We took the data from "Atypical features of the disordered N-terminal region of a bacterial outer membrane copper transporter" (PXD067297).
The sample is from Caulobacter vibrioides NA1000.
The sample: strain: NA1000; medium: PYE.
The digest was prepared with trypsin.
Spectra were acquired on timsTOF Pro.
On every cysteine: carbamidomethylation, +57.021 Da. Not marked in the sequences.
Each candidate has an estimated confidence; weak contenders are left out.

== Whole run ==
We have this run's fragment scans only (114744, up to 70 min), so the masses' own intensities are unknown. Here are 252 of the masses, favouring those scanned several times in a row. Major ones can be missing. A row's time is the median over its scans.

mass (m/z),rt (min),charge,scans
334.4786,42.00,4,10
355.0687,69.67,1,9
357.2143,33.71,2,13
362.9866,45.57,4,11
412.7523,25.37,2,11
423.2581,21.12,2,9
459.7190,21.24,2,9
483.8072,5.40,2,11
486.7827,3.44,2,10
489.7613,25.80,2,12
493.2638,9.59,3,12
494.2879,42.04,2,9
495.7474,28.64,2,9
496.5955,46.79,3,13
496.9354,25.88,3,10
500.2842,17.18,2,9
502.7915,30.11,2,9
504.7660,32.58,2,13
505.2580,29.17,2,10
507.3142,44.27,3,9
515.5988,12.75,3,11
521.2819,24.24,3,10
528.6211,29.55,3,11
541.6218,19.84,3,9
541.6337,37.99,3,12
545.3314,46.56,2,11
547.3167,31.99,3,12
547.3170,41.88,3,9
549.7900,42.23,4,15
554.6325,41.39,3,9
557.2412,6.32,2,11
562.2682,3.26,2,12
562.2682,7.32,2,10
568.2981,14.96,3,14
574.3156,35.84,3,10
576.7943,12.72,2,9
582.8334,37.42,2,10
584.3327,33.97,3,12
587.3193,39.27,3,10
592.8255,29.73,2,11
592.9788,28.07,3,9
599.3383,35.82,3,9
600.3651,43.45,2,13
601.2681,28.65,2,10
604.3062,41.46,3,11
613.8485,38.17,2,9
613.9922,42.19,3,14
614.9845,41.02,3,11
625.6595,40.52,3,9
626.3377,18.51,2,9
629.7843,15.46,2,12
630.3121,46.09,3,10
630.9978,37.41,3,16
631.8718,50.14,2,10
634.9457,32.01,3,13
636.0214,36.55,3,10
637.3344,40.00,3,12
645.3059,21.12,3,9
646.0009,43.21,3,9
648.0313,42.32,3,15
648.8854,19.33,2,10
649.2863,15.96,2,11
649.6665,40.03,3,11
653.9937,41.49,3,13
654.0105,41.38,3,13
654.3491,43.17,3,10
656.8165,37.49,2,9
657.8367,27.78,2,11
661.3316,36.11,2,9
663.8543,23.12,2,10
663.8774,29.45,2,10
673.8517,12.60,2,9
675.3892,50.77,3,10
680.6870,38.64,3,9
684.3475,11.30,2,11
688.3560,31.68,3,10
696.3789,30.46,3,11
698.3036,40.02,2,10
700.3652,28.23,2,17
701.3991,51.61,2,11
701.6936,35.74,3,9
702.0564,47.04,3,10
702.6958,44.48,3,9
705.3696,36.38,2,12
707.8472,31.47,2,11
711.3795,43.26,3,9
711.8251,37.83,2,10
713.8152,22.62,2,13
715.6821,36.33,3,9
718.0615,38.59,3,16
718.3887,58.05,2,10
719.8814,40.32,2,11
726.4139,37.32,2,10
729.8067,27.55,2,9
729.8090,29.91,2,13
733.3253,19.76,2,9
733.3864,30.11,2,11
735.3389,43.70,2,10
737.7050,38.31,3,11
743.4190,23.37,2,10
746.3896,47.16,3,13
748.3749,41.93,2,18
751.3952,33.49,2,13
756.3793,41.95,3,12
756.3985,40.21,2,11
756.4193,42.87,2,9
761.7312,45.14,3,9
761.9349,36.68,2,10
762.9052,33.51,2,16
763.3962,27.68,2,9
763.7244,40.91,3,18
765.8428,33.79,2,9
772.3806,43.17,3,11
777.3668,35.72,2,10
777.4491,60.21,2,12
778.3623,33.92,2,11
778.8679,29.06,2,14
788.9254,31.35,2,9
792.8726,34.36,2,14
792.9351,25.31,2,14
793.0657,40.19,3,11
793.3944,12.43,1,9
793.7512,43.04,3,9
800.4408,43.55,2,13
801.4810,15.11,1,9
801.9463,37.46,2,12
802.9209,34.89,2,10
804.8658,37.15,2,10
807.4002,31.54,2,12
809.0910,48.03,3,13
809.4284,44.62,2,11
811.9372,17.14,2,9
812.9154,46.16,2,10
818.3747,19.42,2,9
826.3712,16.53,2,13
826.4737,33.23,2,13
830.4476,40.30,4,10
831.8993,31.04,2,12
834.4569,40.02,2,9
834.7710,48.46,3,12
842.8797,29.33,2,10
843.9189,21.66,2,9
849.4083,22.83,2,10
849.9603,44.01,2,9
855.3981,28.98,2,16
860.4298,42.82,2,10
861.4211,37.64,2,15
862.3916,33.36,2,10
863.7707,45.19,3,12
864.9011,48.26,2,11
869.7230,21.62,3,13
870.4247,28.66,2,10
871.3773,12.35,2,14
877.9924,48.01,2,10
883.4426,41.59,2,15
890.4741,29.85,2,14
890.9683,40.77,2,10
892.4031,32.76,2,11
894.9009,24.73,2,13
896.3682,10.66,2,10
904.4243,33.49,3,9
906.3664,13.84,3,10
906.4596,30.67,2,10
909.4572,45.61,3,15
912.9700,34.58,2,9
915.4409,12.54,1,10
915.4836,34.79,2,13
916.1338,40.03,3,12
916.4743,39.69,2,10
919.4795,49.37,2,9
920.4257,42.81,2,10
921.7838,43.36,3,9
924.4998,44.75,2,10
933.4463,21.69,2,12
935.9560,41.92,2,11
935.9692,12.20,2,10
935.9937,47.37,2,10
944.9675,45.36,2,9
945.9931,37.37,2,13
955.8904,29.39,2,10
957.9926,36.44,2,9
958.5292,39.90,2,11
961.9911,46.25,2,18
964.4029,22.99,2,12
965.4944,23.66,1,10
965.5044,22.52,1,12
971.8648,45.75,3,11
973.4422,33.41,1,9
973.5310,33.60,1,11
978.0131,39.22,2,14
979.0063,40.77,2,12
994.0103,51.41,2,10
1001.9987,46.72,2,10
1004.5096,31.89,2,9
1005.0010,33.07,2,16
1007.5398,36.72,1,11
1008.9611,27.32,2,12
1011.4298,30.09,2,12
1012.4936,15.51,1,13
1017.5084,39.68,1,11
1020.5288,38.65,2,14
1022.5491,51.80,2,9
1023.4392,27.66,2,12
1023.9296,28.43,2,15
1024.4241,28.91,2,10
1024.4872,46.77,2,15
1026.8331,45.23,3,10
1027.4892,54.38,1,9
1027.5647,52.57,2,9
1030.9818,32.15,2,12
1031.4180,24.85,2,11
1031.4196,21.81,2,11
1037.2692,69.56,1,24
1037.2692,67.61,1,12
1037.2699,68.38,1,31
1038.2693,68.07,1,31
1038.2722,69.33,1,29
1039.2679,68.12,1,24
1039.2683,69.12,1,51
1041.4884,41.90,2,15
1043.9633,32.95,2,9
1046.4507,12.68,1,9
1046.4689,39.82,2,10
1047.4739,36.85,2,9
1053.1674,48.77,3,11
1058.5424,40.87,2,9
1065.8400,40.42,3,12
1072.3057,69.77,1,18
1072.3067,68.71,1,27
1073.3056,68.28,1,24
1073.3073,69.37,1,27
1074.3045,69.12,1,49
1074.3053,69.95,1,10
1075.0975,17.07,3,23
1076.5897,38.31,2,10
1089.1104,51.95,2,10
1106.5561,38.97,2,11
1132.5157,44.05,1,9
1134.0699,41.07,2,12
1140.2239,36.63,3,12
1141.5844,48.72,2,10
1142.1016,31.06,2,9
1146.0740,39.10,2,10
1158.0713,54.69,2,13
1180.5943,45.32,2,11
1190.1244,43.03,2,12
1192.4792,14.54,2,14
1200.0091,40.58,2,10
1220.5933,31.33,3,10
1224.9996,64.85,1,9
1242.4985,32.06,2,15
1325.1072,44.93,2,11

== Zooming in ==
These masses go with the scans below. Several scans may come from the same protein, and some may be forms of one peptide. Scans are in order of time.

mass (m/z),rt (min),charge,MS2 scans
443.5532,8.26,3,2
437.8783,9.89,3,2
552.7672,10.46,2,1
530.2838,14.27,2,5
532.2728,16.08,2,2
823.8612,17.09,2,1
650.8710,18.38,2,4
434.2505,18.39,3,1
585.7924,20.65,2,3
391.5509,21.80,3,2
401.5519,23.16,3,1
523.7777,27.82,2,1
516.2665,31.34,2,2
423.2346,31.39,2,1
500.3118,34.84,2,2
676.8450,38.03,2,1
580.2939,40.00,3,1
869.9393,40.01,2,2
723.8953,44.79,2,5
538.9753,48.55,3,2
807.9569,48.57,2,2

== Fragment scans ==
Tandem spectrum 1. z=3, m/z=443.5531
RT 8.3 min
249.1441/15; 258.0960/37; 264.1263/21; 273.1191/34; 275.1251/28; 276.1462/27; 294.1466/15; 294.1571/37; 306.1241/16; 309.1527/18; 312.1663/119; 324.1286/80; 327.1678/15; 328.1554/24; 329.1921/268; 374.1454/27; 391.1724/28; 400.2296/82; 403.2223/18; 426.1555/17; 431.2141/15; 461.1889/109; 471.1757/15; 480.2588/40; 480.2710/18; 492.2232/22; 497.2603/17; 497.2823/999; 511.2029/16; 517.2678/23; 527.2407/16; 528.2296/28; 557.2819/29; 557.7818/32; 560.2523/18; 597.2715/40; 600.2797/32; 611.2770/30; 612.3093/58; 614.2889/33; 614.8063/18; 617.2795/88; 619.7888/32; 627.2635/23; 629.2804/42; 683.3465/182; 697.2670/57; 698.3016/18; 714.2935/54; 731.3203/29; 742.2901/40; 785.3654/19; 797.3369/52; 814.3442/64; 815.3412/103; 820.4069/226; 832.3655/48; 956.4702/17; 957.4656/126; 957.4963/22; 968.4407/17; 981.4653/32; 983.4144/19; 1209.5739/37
Rank 1: TNGVHHADPAPGR
Probability: 0.99
Matched peaks: y5^2+ (249.1441), b3 (273.1191), internal HH (275.1251), internal GVH (294.1571), y3-NH3 (312.1663), internal HAD (324.1286), y3 (329.1921), y4 (400.2296), internal GVHH (431.2141), internal HHAD (461.1889), y5-NH3 (480.2588), b5-NH3 (492.2232), y5 (497.2823), y11^2+ (557.2819), y11^2+ iso1 (557.7818), y6 (612.3093), b6-NH3 (629.2804), y7 (683.3465), b8-NH3 (815.3412), y8 (820.4069), b8 (832.3655), y9 (957.4656), y12-H2O (1209.5739)

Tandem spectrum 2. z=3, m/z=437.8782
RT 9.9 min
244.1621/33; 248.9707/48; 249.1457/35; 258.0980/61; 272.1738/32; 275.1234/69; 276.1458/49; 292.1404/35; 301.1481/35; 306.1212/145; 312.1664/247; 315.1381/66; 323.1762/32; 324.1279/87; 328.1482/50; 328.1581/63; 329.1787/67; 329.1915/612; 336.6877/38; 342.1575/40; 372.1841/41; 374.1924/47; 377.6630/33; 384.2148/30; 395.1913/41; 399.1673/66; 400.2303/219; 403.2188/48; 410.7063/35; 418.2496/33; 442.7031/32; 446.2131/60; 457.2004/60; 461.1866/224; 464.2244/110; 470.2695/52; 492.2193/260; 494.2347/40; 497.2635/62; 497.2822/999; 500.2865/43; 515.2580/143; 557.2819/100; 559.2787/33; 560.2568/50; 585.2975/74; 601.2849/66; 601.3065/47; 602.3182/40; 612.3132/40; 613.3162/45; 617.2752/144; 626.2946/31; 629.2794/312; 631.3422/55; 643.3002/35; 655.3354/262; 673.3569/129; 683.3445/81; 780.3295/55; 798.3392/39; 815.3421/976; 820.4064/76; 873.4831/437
Compared with scan 1, this peptide measures about 17.02 Da lighter. Recurring here: that scan's y3, y4, y5, y5^2+, y6, y7, y8 and y11^2+. Moved by the same mass: that scan's b8 to 815.3421.
Rank 1: TN(-nh3)GVHHADPAPGR
Probability: 0.75
Matched peaks: y5^2+ (249.1457), internal HH (275.1234), y3-NH3 (312.1664), internal HAD (324.1279), y3 (329.1915), internal VHH (374.1924), b8-H2O^2+ (399.1673), y4 (400.2303), y8^2+ (410.7063), internal HHAD (461.1866), a5 (464.2244), b5 (492.2193), y5 (497.2822), y11^2+ (557.2819), b12-H2O^2+ (560.2568), a6 (601.2849), y6 (612.3132), b6 (629.2794), y7 (683.3445), b8 (815.3421), y8 (820.4064)

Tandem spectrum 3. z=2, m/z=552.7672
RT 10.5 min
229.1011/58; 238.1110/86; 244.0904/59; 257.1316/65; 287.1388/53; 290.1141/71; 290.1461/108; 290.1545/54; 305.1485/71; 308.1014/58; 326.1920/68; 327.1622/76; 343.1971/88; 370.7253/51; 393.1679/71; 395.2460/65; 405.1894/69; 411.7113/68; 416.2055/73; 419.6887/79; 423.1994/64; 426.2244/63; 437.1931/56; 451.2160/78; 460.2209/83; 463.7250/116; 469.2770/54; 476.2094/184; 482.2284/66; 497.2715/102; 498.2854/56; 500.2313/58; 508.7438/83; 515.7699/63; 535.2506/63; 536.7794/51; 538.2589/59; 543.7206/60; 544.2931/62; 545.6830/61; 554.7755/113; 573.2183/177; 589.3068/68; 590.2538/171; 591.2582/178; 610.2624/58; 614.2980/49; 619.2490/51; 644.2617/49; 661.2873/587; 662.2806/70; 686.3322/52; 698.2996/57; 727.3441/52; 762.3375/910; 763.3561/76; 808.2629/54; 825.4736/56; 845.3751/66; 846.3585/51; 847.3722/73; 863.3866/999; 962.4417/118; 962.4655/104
Rank 1: AAVTTANADDR
Probability: 0.99
Matched peaks: y2 (290.1461), b4 (343.1971), y4 (476.2094), b6-H2O (497.2715), y5 (590.2538), y6-NH3 (644.2617), y6 (661.2873), y7 (762.3375), y8-H2O (845.3751), y8-NH3 (846.3585), y8 (863.3866)

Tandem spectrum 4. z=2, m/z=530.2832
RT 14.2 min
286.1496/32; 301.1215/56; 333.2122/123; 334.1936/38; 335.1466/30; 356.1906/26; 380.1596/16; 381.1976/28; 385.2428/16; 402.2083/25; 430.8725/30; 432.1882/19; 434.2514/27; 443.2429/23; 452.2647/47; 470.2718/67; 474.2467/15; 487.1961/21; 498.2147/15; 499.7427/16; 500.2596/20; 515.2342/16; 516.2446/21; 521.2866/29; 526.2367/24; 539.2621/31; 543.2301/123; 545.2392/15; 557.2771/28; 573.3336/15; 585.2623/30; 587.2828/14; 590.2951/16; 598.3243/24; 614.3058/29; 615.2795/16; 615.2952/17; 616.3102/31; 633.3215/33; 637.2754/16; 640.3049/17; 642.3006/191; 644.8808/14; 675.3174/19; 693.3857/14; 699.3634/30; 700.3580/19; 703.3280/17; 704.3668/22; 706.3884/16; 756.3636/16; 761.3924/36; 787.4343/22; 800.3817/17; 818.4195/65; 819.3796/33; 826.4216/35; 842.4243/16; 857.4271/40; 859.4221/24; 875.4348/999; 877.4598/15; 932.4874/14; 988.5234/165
Rank 1: ALGGGAYHVSK
Probability: 0.99
Matched peaks: y3 (333.2122), b5 (356.1906), y7^2+ (381.1976), y4-H2O (452.2647), y4 (470.2718), p-H2O^2+ (521.2866), b7 (590.2951), y5-NH3 (616.3102), y6 (704.3668), y7 (761.3924), y8 (818.4195), b9 (826.4216), y9-H2O (857.4271), y9 (875.4348), y10 (988.5234)

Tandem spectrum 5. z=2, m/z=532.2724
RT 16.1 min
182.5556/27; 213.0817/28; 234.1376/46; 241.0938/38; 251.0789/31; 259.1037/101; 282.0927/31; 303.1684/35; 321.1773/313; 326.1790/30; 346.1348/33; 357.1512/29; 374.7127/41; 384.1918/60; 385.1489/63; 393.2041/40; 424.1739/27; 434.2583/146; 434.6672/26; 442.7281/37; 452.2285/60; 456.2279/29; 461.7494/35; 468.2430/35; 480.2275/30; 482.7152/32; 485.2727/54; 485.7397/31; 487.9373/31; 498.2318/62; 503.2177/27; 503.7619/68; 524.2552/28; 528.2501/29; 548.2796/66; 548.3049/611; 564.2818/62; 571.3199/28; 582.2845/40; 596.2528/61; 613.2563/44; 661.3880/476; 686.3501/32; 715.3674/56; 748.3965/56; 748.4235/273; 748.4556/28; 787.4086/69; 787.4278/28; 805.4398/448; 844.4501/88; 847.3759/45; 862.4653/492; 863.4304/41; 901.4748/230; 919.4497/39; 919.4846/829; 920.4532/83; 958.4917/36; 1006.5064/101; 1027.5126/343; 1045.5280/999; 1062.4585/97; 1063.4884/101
Rank 1: GSGGGSINLSSK
Probability: 0.99
Matched peaks: b4-H2O (241.0938), b4 (259.1037), y3-H2O (303.1684), y3 (321.1773), y7^2+ (374.7127), b6-H2O (385.1489), y4 (434.2583), b7-H2O (498.2318), y11^2+ (503.7619), y5 (548.3049), b8-NH3 (613.2563), y6 (661.3880), y7 (748.4235), y8-H2O (787.4278), y8 (805.4398), y9-H2O (844.4501), y9 (862.4653), y10-H2O (901.4748), y10 (919.4846), y11 (1006.5064)

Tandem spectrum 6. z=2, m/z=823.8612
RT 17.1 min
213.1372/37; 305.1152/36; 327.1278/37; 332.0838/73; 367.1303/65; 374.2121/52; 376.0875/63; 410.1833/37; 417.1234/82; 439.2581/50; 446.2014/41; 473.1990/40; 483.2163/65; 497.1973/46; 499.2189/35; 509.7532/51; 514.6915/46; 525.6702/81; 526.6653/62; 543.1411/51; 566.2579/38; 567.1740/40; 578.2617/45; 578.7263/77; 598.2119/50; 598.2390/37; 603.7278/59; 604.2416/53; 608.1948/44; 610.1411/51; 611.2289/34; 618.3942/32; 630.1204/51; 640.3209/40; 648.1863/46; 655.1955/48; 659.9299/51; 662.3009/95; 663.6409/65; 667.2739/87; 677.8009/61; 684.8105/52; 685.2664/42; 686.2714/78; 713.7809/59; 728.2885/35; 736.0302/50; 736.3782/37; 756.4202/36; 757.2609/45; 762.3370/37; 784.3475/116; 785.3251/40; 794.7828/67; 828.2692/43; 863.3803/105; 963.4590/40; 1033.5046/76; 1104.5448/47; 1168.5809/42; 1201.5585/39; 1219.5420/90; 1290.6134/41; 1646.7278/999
Rank 1: GPDSADAAVTTANADDR
Probability: 0.65
Matched peaks: b8-H2O (667.2739), b8 (685.2664), y7 (762.3370), b9 (784.3475), y8 (863.3803), y10 (1033.5046), y11 (1104.5448), y12-H2O (1201.5585), y12 (1219.5420), y13 (1290.6134), p (1646.7278)

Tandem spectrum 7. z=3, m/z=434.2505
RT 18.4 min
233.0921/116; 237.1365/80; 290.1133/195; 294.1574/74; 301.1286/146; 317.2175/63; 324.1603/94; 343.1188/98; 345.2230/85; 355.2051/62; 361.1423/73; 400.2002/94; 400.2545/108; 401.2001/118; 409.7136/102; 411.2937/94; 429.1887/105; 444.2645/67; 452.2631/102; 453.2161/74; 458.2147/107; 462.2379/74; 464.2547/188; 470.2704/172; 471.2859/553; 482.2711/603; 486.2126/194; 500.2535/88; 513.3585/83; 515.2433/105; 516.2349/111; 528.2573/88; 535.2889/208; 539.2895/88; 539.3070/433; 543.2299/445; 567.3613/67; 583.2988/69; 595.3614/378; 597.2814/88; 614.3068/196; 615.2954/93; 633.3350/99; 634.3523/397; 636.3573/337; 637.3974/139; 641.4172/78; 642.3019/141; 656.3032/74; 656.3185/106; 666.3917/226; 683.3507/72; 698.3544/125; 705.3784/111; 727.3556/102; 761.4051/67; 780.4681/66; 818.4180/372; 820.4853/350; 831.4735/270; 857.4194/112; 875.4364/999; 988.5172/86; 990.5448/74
Against scan 4, the neutral mass is about 241.18 Da heavier. Recurring here: that scan's y4, y7, y8, y9 and y10. Shifted by that mass: scan 4's b7 to 831.4735 (b9 here).
Rank 1: KIALGGGAYHVSK
Probability: 0.99
Matched peaks: internal YHV (400.2002), y8-NH3^2+ (401.2001), y8^2+ (409.7136), internal GAYH (429.1887), y4-H2O (452.2631), y4 (470.2704), y5 (633.3350), y7 (761.4051), y8 (818.4180), b9 (831.4735), y9-H2O (857.4194), y9 (875.4364), y10 (988.5172)
Likely also present: LRPDLAPGHVAR/3 at m/z 434.59, with y3 (345.2230), b4 (482.2711), y5 (539.3070), y6 (636.3573), b6 (666.3917)

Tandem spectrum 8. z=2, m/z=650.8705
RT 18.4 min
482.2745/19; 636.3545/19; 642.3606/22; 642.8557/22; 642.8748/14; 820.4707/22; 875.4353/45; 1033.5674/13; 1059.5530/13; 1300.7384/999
Rank 1: KIALGGGAYHVSK
Probability: 0.60
Matched peaks: p-NH3^2+ (642.3606), y9 (875.4353), y11 (1059.5530), p (1300.7384)

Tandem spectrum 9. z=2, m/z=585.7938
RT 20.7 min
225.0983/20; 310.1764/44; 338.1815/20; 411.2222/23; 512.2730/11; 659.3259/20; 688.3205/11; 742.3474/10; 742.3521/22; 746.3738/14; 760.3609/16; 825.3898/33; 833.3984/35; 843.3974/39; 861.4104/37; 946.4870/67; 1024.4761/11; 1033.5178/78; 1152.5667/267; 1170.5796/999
Rank 1: HSISSFTTYK
Probability: 0.99
Matched peaks: b2 (225.0983), y2 (310.1764), b3 (338.1815), y3 (411.2222), y4 (512.2730), b7-H2O (742.3521), y6 (746.3738), b7 (760.3609), y7 (833.3984), b8-H2O (843.3974), b8 (861.4104), y8 (946.4870), b9 (1024.4761), y9 (1033.5178), p (1170.5796)

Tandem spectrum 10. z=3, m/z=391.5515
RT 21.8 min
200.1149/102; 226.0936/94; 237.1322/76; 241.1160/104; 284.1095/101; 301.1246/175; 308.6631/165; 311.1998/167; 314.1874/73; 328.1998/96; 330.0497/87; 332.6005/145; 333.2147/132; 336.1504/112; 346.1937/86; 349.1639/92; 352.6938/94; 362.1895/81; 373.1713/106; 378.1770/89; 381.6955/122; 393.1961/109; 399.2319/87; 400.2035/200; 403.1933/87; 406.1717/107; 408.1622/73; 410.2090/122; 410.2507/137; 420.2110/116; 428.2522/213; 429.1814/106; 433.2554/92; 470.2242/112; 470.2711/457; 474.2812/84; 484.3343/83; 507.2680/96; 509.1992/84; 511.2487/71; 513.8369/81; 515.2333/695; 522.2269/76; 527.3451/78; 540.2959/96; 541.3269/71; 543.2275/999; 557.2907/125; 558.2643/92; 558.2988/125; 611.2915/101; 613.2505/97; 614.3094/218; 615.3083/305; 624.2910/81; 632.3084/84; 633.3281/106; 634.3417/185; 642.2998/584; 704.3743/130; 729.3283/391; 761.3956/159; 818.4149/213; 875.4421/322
Relative to scan 4, this peptide measures about 113.08 Da heavier. Shared peaks include that scan's y3, y4, y6, y7, y8 and y9.
Rank 1: IALGGGAYHVSK
Probability: 0.99
Matched peaks: y5-NH3^2+ (308.6631), y3 (333.2147), y6^2+ (352.6938), y4 (470.2711), y5 (633.3281), y6 (704.3743), y7 (761.3956), y8 (818.4149), y9 (875.4421)

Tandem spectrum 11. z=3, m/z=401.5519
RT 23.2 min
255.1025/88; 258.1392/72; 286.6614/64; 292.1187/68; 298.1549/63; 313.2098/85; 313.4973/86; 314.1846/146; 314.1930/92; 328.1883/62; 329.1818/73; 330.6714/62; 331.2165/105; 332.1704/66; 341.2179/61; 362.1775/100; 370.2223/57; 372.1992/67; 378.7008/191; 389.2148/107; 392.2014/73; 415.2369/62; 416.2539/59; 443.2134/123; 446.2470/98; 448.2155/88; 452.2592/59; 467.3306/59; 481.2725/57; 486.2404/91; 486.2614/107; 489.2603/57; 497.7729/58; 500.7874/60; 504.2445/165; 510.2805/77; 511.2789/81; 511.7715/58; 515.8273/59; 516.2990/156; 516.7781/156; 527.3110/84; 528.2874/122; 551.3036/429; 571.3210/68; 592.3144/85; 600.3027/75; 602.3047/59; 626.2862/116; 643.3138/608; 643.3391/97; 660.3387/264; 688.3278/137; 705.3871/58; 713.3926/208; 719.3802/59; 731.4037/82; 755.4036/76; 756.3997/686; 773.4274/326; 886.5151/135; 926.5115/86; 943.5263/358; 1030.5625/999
Rank 1: TASGILDVDRR
Probability: 0.99
Matched peaks: y2-H2O (313.2098), y2-NH3 (314.1930), internal LDV (328.1883), internal ASGI (329.1818), y5^2+ (330.6714), y2 (331.2165), y6-NH3^2+ (378.7008), internal LDVD (443.2134), y3 (446.2470), y4-H2O (527.3110), y4-NH3 (528.2874), y10^2+ (551.3036), y5-NH3 (643.3138), y5 (660.3387), y6-H2O (755.4036), y6-NH3 (756.3997), y6 (773.4274), y7 (886.5151), y8-NH3 (926.5115), y8 (943.5263), y9 (1030.5625)

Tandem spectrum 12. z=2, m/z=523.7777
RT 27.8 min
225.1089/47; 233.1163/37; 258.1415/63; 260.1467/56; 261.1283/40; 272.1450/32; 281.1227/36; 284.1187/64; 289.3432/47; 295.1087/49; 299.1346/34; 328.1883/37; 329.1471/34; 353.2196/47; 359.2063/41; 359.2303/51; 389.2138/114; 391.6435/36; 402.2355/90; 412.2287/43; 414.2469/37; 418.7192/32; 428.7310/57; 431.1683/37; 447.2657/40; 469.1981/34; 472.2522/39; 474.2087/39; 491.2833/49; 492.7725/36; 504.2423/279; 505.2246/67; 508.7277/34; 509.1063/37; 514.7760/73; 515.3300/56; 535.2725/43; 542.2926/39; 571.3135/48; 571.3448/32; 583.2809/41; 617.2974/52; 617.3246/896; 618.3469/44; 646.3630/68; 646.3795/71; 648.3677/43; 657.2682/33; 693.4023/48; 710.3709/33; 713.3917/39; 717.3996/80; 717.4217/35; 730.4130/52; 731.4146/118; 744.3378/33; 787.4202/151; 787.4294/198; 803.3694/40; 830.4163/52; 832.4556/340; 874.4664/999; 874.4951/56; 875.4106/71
Against scan 11, the neutral mass is about 156.09 Da lighter. Shifted by that mass: that scan's y5 to 504.2423 (y4 here), y6 to 617.3246 (y5 here), y7 to 730.4130 (y6 here), y8 to 787.4294 (y7 here), y9 to 874.4664 (y8 here).
Rank 1: TASGILDVDR
Probability: 0.99
Matched peaks: b4-H2O (299.1346), internal LDV (328.1883), y3 (389.2138), y8-H2O^2+ (428.7310), y4 (504.2423), p-H2O^2+ (514.7760), y5 (617.3246), y6-NH3 (713.3917), y6 (730.4130), y7 (787.4294), y8 (874.4664)

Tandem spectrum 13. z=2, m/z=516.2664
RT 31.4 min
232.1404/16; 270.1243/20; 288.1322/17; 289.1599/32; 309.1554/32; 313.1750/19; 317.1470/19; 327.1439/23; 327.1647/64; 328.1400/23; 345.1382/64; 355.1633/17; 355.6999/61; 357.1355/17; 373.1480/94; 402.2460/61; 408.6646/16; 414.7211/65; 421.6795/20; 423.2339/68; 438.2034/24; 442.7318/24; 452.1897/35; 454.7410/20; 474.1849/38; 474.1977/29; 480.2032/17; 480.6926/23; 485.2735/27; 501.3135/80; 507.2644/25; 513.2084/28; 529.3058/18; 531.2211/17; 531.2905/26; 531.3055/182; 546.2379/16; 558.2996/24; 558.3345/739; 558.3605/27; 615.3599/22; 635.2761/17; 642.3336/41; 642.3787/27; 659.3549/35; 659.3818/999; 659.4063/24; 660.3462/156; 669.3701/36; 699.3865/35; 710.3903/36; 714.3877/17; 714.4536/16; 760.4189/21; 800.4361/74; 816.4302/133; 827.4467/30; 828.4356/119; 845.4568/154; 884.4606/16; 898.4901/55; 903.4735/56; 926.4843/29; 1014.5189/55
Rank 1: DAWTGVINR
Probability: 0.99
Matched peaks: internal WT-H2O (270.1243), internal WT (288.1322), y2 (289.1599), b3 (373.1480), y3 (402.2460), y7-NH3^2+ (414.7211), y7^2+ (423.2339), b4 (474.1977), y4 (501.3135), p-H2O^2+ (507.2644), b5-H2O (513.2084), b5 (531.2211), y5 (558.3345), y6 (659.3818), y7-H2O (827.4467), y7-NH3 (828.4356), y7 (845.4568), y8-H2O (898.4901)

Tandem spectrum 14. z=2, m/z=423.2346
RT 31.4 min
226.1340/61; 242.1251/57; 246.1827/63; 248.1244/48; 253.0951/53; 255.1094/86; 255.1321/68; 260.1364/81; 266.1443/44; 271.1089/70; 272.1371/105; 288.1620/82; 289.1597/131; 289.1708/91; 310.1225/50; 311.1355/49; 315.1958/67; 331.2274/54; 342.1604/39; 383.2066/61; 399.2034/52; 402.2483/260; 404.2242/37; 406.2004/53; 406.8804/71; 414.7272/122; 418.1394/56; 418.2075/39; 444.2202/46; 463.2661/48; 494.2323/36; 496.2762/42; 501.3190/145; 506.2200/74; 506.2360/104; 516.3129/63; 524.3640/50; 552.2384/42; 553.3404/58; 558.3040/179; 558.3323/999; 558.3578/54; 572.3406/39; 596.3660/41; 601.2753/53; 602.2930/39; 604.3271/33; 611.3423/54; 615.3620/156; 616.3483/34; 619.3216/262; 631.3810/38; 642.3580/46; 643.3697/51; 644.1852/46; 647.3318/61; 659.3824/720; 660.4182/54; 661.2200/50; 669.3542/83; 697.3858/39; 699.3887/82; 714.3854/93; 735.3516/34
Against scan 13, this peptide measures about 186.06 Da lighter. Shared peaks include that scan's y2, y3, y4, y5 and y6.
Rank 1: WTGVINR
Probability: 0.99
Matched peaks: a2 (260.1364), y2-NH3 (272.1371), y2 (289.1597), y3 (402.2483), p-NH3^2+ (414.7272), b4 (444.2202), y4 (501.3190), y5 (558.3323), y6-NH3 (642.3580), y6 (659.3824)

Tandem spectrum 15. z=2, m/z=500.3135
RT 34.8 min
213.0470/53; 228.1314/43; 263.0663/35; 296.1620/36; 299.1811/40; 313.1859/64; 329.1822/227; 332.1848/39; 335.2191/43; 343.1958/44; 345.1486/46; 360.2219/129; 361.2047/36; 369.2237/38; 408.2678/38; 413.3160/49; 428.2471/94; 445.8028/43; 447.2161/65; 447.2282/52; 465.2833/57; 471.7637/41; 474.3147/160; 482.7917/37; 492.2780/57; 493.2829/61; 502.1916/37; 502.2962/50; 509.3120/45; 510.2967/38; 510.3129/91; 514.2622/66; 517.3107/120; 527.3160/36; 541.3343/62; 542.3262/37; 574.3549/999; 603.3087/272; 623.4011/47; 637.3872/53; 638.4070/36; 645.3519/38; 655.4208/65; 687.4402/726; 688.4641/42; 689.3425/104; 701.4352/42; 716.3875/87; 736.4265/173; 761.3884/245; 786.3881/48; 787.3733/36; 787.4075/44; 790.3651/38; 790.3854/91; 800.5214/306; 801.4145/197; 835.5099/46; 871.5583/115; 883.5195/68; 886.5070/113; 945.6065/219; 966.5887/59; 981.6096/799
Rank 1: QAILTINVK
Probability: 0.99
Matched peaks: b3-NH3 (296.1620), b3 (313.1859), internal TIN (329.1822), y6-H2O^2+ (335.2191), y3-NH3 (343.1958), y3 (360.2219), internal TINV (428.2471), b5-H2O (509.3120), b5 (527.3160), y5 (574.3549), y6 (687.4402), b7-H2O (736.4265), y7 (800.5214), b8-H2O (835.5099), y8 (871.5583)

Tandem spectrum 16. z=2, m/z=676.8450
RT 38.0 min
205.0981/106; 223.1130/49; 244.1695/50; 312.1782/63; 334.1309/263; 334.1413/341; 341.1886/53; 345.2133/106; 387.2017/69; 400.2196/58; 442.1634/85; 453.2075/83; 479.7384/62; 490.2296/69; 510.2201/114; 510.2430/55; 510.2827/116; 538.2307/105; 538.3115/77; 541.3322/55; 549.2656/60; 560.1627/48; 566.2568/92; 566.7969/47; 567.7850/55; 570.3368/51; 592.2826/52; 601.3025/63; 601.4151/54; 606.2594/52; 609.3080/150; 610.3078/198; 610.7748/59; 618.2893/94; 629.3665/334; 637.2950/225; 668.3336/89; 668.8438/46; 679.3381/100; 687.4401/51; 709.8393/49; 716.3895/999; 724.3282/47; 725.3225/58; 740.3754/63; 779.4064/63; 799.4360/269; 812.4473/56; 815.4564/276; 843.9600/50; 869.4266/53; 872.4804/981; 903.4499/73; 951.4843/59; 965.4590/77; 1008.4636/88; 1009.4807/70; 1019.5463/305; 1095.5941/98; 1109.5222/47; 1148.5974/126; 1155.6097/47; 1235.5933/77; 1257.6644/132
Rank 1: GFEFGVSGNITPK
Probability: 0.99
Matched peaks: b2 (205.0981), y2 (244.1695), b3 (334.1413), y3 (345.2133), y10^2+ (510.2827), b5 (538.2307), y6 (629.3665), b6 (637.2950), p-NH3^2+ (668.3336), y7 (716.3895), b7 (724.3282), y8 (815.4564), y9 (872.4804), b10 (1008.4636), y10 (1019.5463), b11 (1109.5222), y11 (1148.5974)

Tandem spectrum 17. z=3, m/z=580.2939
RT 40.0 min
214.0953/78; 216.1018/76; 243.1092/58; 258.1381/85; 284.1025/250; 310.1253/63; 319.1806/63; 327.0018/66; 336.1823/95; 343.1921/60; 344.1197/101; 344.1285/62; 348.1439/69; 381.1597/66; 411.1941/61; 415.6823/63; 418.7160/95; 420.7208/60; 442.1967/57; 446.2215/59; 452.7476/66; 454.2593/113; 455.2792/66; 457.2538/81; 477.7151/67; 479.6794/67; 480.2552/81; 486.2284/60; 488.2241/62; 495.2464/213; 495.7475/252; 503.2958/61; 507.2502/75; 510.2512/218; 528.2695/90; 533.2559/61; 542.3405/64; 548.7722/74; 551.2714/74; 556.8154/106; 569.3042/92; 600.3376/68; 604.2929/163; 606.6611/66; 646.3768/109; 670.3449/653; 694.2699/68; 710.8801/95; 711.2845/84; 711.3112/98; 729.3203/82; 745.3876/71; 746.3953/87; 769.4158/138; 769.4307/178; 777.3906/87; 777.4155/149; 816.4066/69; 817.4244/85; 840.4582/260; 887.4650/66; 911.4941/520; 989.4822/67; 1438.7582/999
Rank 1: WNPTETVAAVTDLHGK
Probability: 0.90
Matched peaks: b2-NH3 (284.1025), b3-NH3 (381.1597), internal NPTE (442.1967), y14^3+ (480.2552), internal PTETV (528.2695), y5 (569.3042), y14-H2O^2+ (710.8801), b6-H2O (711.3112), b6 (729.3203), y7 (769.4158), y8 (840.4582), y9 (911.4941), y14 (1438.7582)

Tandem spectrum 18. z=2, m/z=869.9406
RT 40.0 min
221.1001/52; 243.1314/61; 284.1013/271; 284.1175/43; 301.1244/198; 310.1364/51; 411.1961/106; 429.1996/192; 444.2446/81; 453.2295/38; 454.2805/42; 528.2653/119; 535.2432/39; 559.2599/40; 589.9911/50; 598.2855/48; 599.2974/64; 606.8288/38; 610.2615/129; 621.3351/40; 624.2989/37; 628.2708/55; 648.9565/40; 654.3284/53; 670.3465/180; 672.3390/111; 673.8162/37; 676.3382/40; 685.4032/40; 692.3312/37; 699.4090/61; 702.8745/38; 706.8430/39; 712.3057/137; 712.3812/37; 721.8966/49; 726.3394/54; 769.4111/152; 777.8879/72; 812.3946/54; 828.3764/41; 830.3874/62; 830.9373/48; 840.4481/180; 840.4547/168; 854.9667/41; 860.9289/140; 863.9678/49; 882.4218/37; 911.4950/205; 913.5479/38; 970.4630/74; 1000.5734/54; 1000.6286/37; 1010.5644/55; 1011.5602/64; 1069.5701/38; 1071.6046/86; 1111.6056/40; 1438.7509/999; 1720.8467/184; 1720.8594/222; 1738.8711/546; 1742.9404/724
Same neutral mass as scan 17, at another charge and at about the same time. Shared peaks include that scan's y7, y8, y9 and y14.
Rank 1: WNPTETVAAVTDLHGK
Probability: 0.99
Matched peaks: b2-NH3 (284.1013), b2 (301.1244), internal PTET (429.1996), y4 (454.2805), internal PTETV (528.2653), internal PTETVA (599.2974), b5-H2O (610.2615), b5 (628.2708), y6 (670.3465), b6-NH3 (712.3057), y7 (769.4111), b7 (828.3764), y8 (840.4547), p-H2O^2+ (860.9289), y9 (911.4950), b9 (970.4630), y10 (1010.5644), y10 iso1 (1011.5602), y11 (1111.6056), y14 (1438.7509), p (1738.8711)

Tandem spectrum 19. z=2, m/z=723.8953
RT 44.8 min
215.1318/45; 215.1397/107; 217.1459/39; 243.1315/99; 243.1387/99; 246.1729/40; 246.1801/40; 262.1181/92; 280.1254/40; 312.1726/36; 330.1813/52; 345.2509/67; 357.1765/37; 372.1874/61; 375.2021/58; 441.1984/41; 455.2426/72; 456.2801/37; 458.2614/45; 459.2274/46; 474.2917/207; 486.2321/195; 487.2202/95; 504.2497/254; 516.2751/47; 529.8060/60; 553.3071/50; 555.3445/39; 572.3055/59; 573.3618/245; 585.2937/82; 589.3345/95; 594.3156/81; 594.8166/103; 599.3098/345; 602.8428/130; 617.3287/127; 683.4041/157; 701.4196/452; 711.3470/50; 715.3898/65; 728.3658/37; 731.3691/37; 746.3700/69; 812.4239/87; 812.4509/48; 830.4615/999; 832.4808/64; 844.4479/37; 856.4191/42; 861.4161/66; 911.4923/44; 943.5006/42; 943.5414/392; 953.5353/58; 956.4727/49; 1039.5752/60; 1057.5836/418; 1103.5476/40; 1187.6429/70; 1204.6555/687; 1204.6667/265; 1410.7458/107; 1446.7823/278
Rank 1: EIFNLEQVEVVK
Probability: 0.99
Matched peaks: a2 (215.1397), b2 (243.1315), y2 (246.1801), internal FN (262.1181), y3 (345.2509), internal NLE (357.1765), b3-H2O (372.1874), internal IFN (375.2021), y4-H2O (456.2801), y4 (474.2917), b4-H2O (486.2321), b4-NH3 (487.2202), b4 (504.2497), y5-H2O (555.3445), y5 (573.3618), a5 (589.3345), y10-NH3^2+ (594.3156), y10-NH3^2+ iso1 (594.8166), b5-H2O (599.3098), y10^2+ (602.8428), b5 (617.3287), y6-H2O (683.4041), y6 (701.4196), p-NH3^2+ (715.3898), b6-H2O (728.3658), b6 (746.3700), y7-H2O (812.4509), y7 (830.4615), b7-H2O (856.4191), y8 (943.5414), b8-NH3 (956.4727), y9-H2O (1039.5752), y9 (1057.5836), y10-NH3 (1187.6429), y10 (1204.6555), p (1446.7823)

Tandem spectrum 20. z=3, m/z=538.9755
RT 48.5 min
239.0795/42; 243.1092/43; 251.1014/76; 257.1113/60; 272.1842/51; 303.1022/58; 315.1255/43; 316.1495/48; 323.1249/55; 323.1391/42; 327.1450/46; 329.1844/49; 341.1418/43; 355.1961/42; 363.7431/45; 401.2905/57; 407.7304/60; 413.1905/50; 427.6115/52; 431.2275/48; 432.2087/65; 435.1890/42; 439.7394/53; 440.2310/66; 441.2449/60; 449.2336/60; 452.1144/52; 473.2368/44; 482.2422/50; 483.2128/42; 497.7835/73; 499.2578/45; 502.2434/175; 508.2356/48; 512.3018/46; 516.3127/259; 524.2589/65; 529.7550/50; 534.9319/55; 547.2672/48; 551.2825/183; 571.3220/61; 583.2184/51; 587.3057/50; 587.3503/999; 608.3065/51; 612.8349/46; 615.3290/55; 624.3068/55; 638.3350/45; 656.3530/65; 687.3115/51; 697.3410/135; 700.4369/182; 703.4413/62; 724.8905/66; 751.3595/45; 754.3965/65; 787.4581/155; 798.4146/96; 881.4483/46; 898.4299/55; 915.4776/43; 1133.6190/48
Rank 1: IIEQTAATSLADILR
Probability: 0.90
Matched peaks: y3 (401.2905), y4 (516.3127), y5 (587.3503), b6 (656.3530), y6 (700.4369), y7 (787.4581), b9 (915.4776)

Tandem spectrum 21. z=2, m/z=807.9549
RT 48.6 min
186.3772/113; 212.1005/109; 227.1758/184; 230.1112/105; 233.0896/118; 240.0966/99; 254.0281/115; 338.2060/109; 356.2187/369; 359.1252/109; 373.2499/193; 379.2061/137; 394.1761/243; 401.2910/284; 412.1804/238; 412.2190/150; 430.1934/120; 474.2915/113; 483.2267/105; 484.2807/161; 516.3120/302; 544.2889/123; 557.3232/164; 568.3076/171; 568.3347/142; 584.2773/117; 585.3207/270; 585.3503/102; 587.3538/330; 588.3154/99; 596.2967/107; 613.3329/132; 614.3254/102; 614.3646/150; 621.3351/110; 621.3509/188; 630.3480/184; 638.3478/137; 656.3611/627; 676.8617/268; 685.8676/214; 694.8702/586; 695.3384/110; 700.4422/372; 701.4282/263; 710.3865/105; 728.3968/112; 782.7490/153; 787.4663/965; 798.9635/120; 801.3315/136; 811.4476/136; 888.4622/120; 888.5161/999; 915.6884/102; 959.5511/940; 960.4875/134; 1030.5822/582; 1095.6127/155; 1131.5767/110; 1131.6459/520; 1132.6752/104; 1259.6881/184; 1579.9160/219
The same neutral mass as scan 20, at another charge and at about the same time. Recurring here: scan 20's b6, y3, y4, y5, y6 and y7.
Rank 1: IIEQTAATSLADILR
Probability: 0.99
Matched peaks: b2 (227.1758), internal QT (230.1112), b3-H2O (338.2060), b3 (356.2187), y3 (401.2910), internal EQTA (430.1934), b4 (484.2807), y4 (516.3120), y11-H2O^2+ (557.3232), b5-NH3 (568.3076), b5 (585.3207), y5 (587.3538), y12-H2O^2+ (621.3509), y12^2+ (630.3480), b6-H2O (638.3478), b6 (656.3611), y13-H2O^2+ (685.8676), y13^2+ (694.8702), y6 (700.4422), y7 (787.4663), p-H2O^2+ (798.9635), y8 (888.5161), y9 (959.5511), y10 (1030.5822), y11 (1131.6459), y12 (1259.6881)

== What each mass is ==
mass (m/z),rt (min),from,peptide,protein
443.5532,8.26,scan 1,TNGVHHADPAPGR,TonB-dependent receptor (A0A0H3C5S7)
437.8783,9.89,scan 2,TN(-nh3)GVHHADPAPGR (uncertain),"TonB-dependent receptor (A0A0H3C5S7), if the peptide is right"
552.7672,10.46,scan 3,AAVTTANADDR,TonB-dependent receptor (A0A0H3C5S7)
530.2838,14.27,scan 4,ALGGGAYHVSK,TonB-dependent receptor (A0A0H3C5S7)
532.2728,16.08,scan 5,GSGGGSINLSSK,TonB-dependent receptor (A0A0H3C5S7)
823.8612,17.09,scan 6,GPDSADAAVTTANADDR (uncertain),"TonB-dependent receptor (A0A0H3C5S7), if the peptide is right"
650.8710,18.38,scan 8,KIALGGGAYHVSK (uncertain),"TonB-dependent receptor (A0A0H3C5S7), if the peptide is right"
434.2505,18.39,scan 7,KIALGGGAYHVSK,TonB-dependent receptor (A0A0H3C5S7)
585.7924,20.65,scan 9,HSISSFTTYK,TonB-dependent receptor (A0A0H3C5S7)
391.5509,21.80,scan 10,IALGGGAYHVSK,TonB-dependent receptor (A0A0H3C5S7)
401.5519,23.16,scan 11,TASGILDVDRR,TonB-dependent receptor (A0A0H3C5S7)
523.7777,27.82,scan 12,TASGILDVDR,TonB-dependent receptor (A0A0H3C5S7)
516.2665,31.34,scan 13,DAWTGVINR,TonB-dependent receptor (A0A0H3C5S7)
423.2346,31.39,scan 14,WTGVINR,TonB-dependent receptor (A0A0H3C5S7)
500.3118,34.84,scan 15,QAILTINVK,TonB-dependent receptor (A0A0H3C5S7)
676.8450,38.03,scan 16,GFEFGVSGNITPK,TonB-dependent receptor (A0A0H3C5S7)
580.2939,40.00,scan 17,WNPTETVAAVTDLHGK,TonB-dependent receptor (A0A0H3C5S7)
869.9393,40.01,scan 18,WNPTETVAAVTDLHGK,TonB-dependent receptor (A0A0H3C5S7)
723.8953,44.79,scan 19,EIFNLEQVEVVK,TonB-dependent receptor (A0A0H3C5S7)
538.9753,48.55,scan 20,IIEQTAATSLADILR,TonB-dependent receptor (A0A0H3C5S7)
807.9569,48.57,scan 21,IIEQTAATSLADILR,TonB-dependent receptor (A0A0H3C5S7)

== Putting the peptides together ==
- Scans 1, 3, 4, 5, 7, 9, 10, 11, 12, 13, 14, 15, 16, 17, 18, 19, 20 and 21: 16 peptides of TonB-dependent receptor (CCNA_00028, A0A0H3C5S7). These scans cover residues 43-53, 91-105, 150-161, 171-182, 284-294, 367-382, 447-455, 626-638, 672-681, 685-697 and 751-772 of its 773 residues. Scans 2, 6 and 8 may belong here too.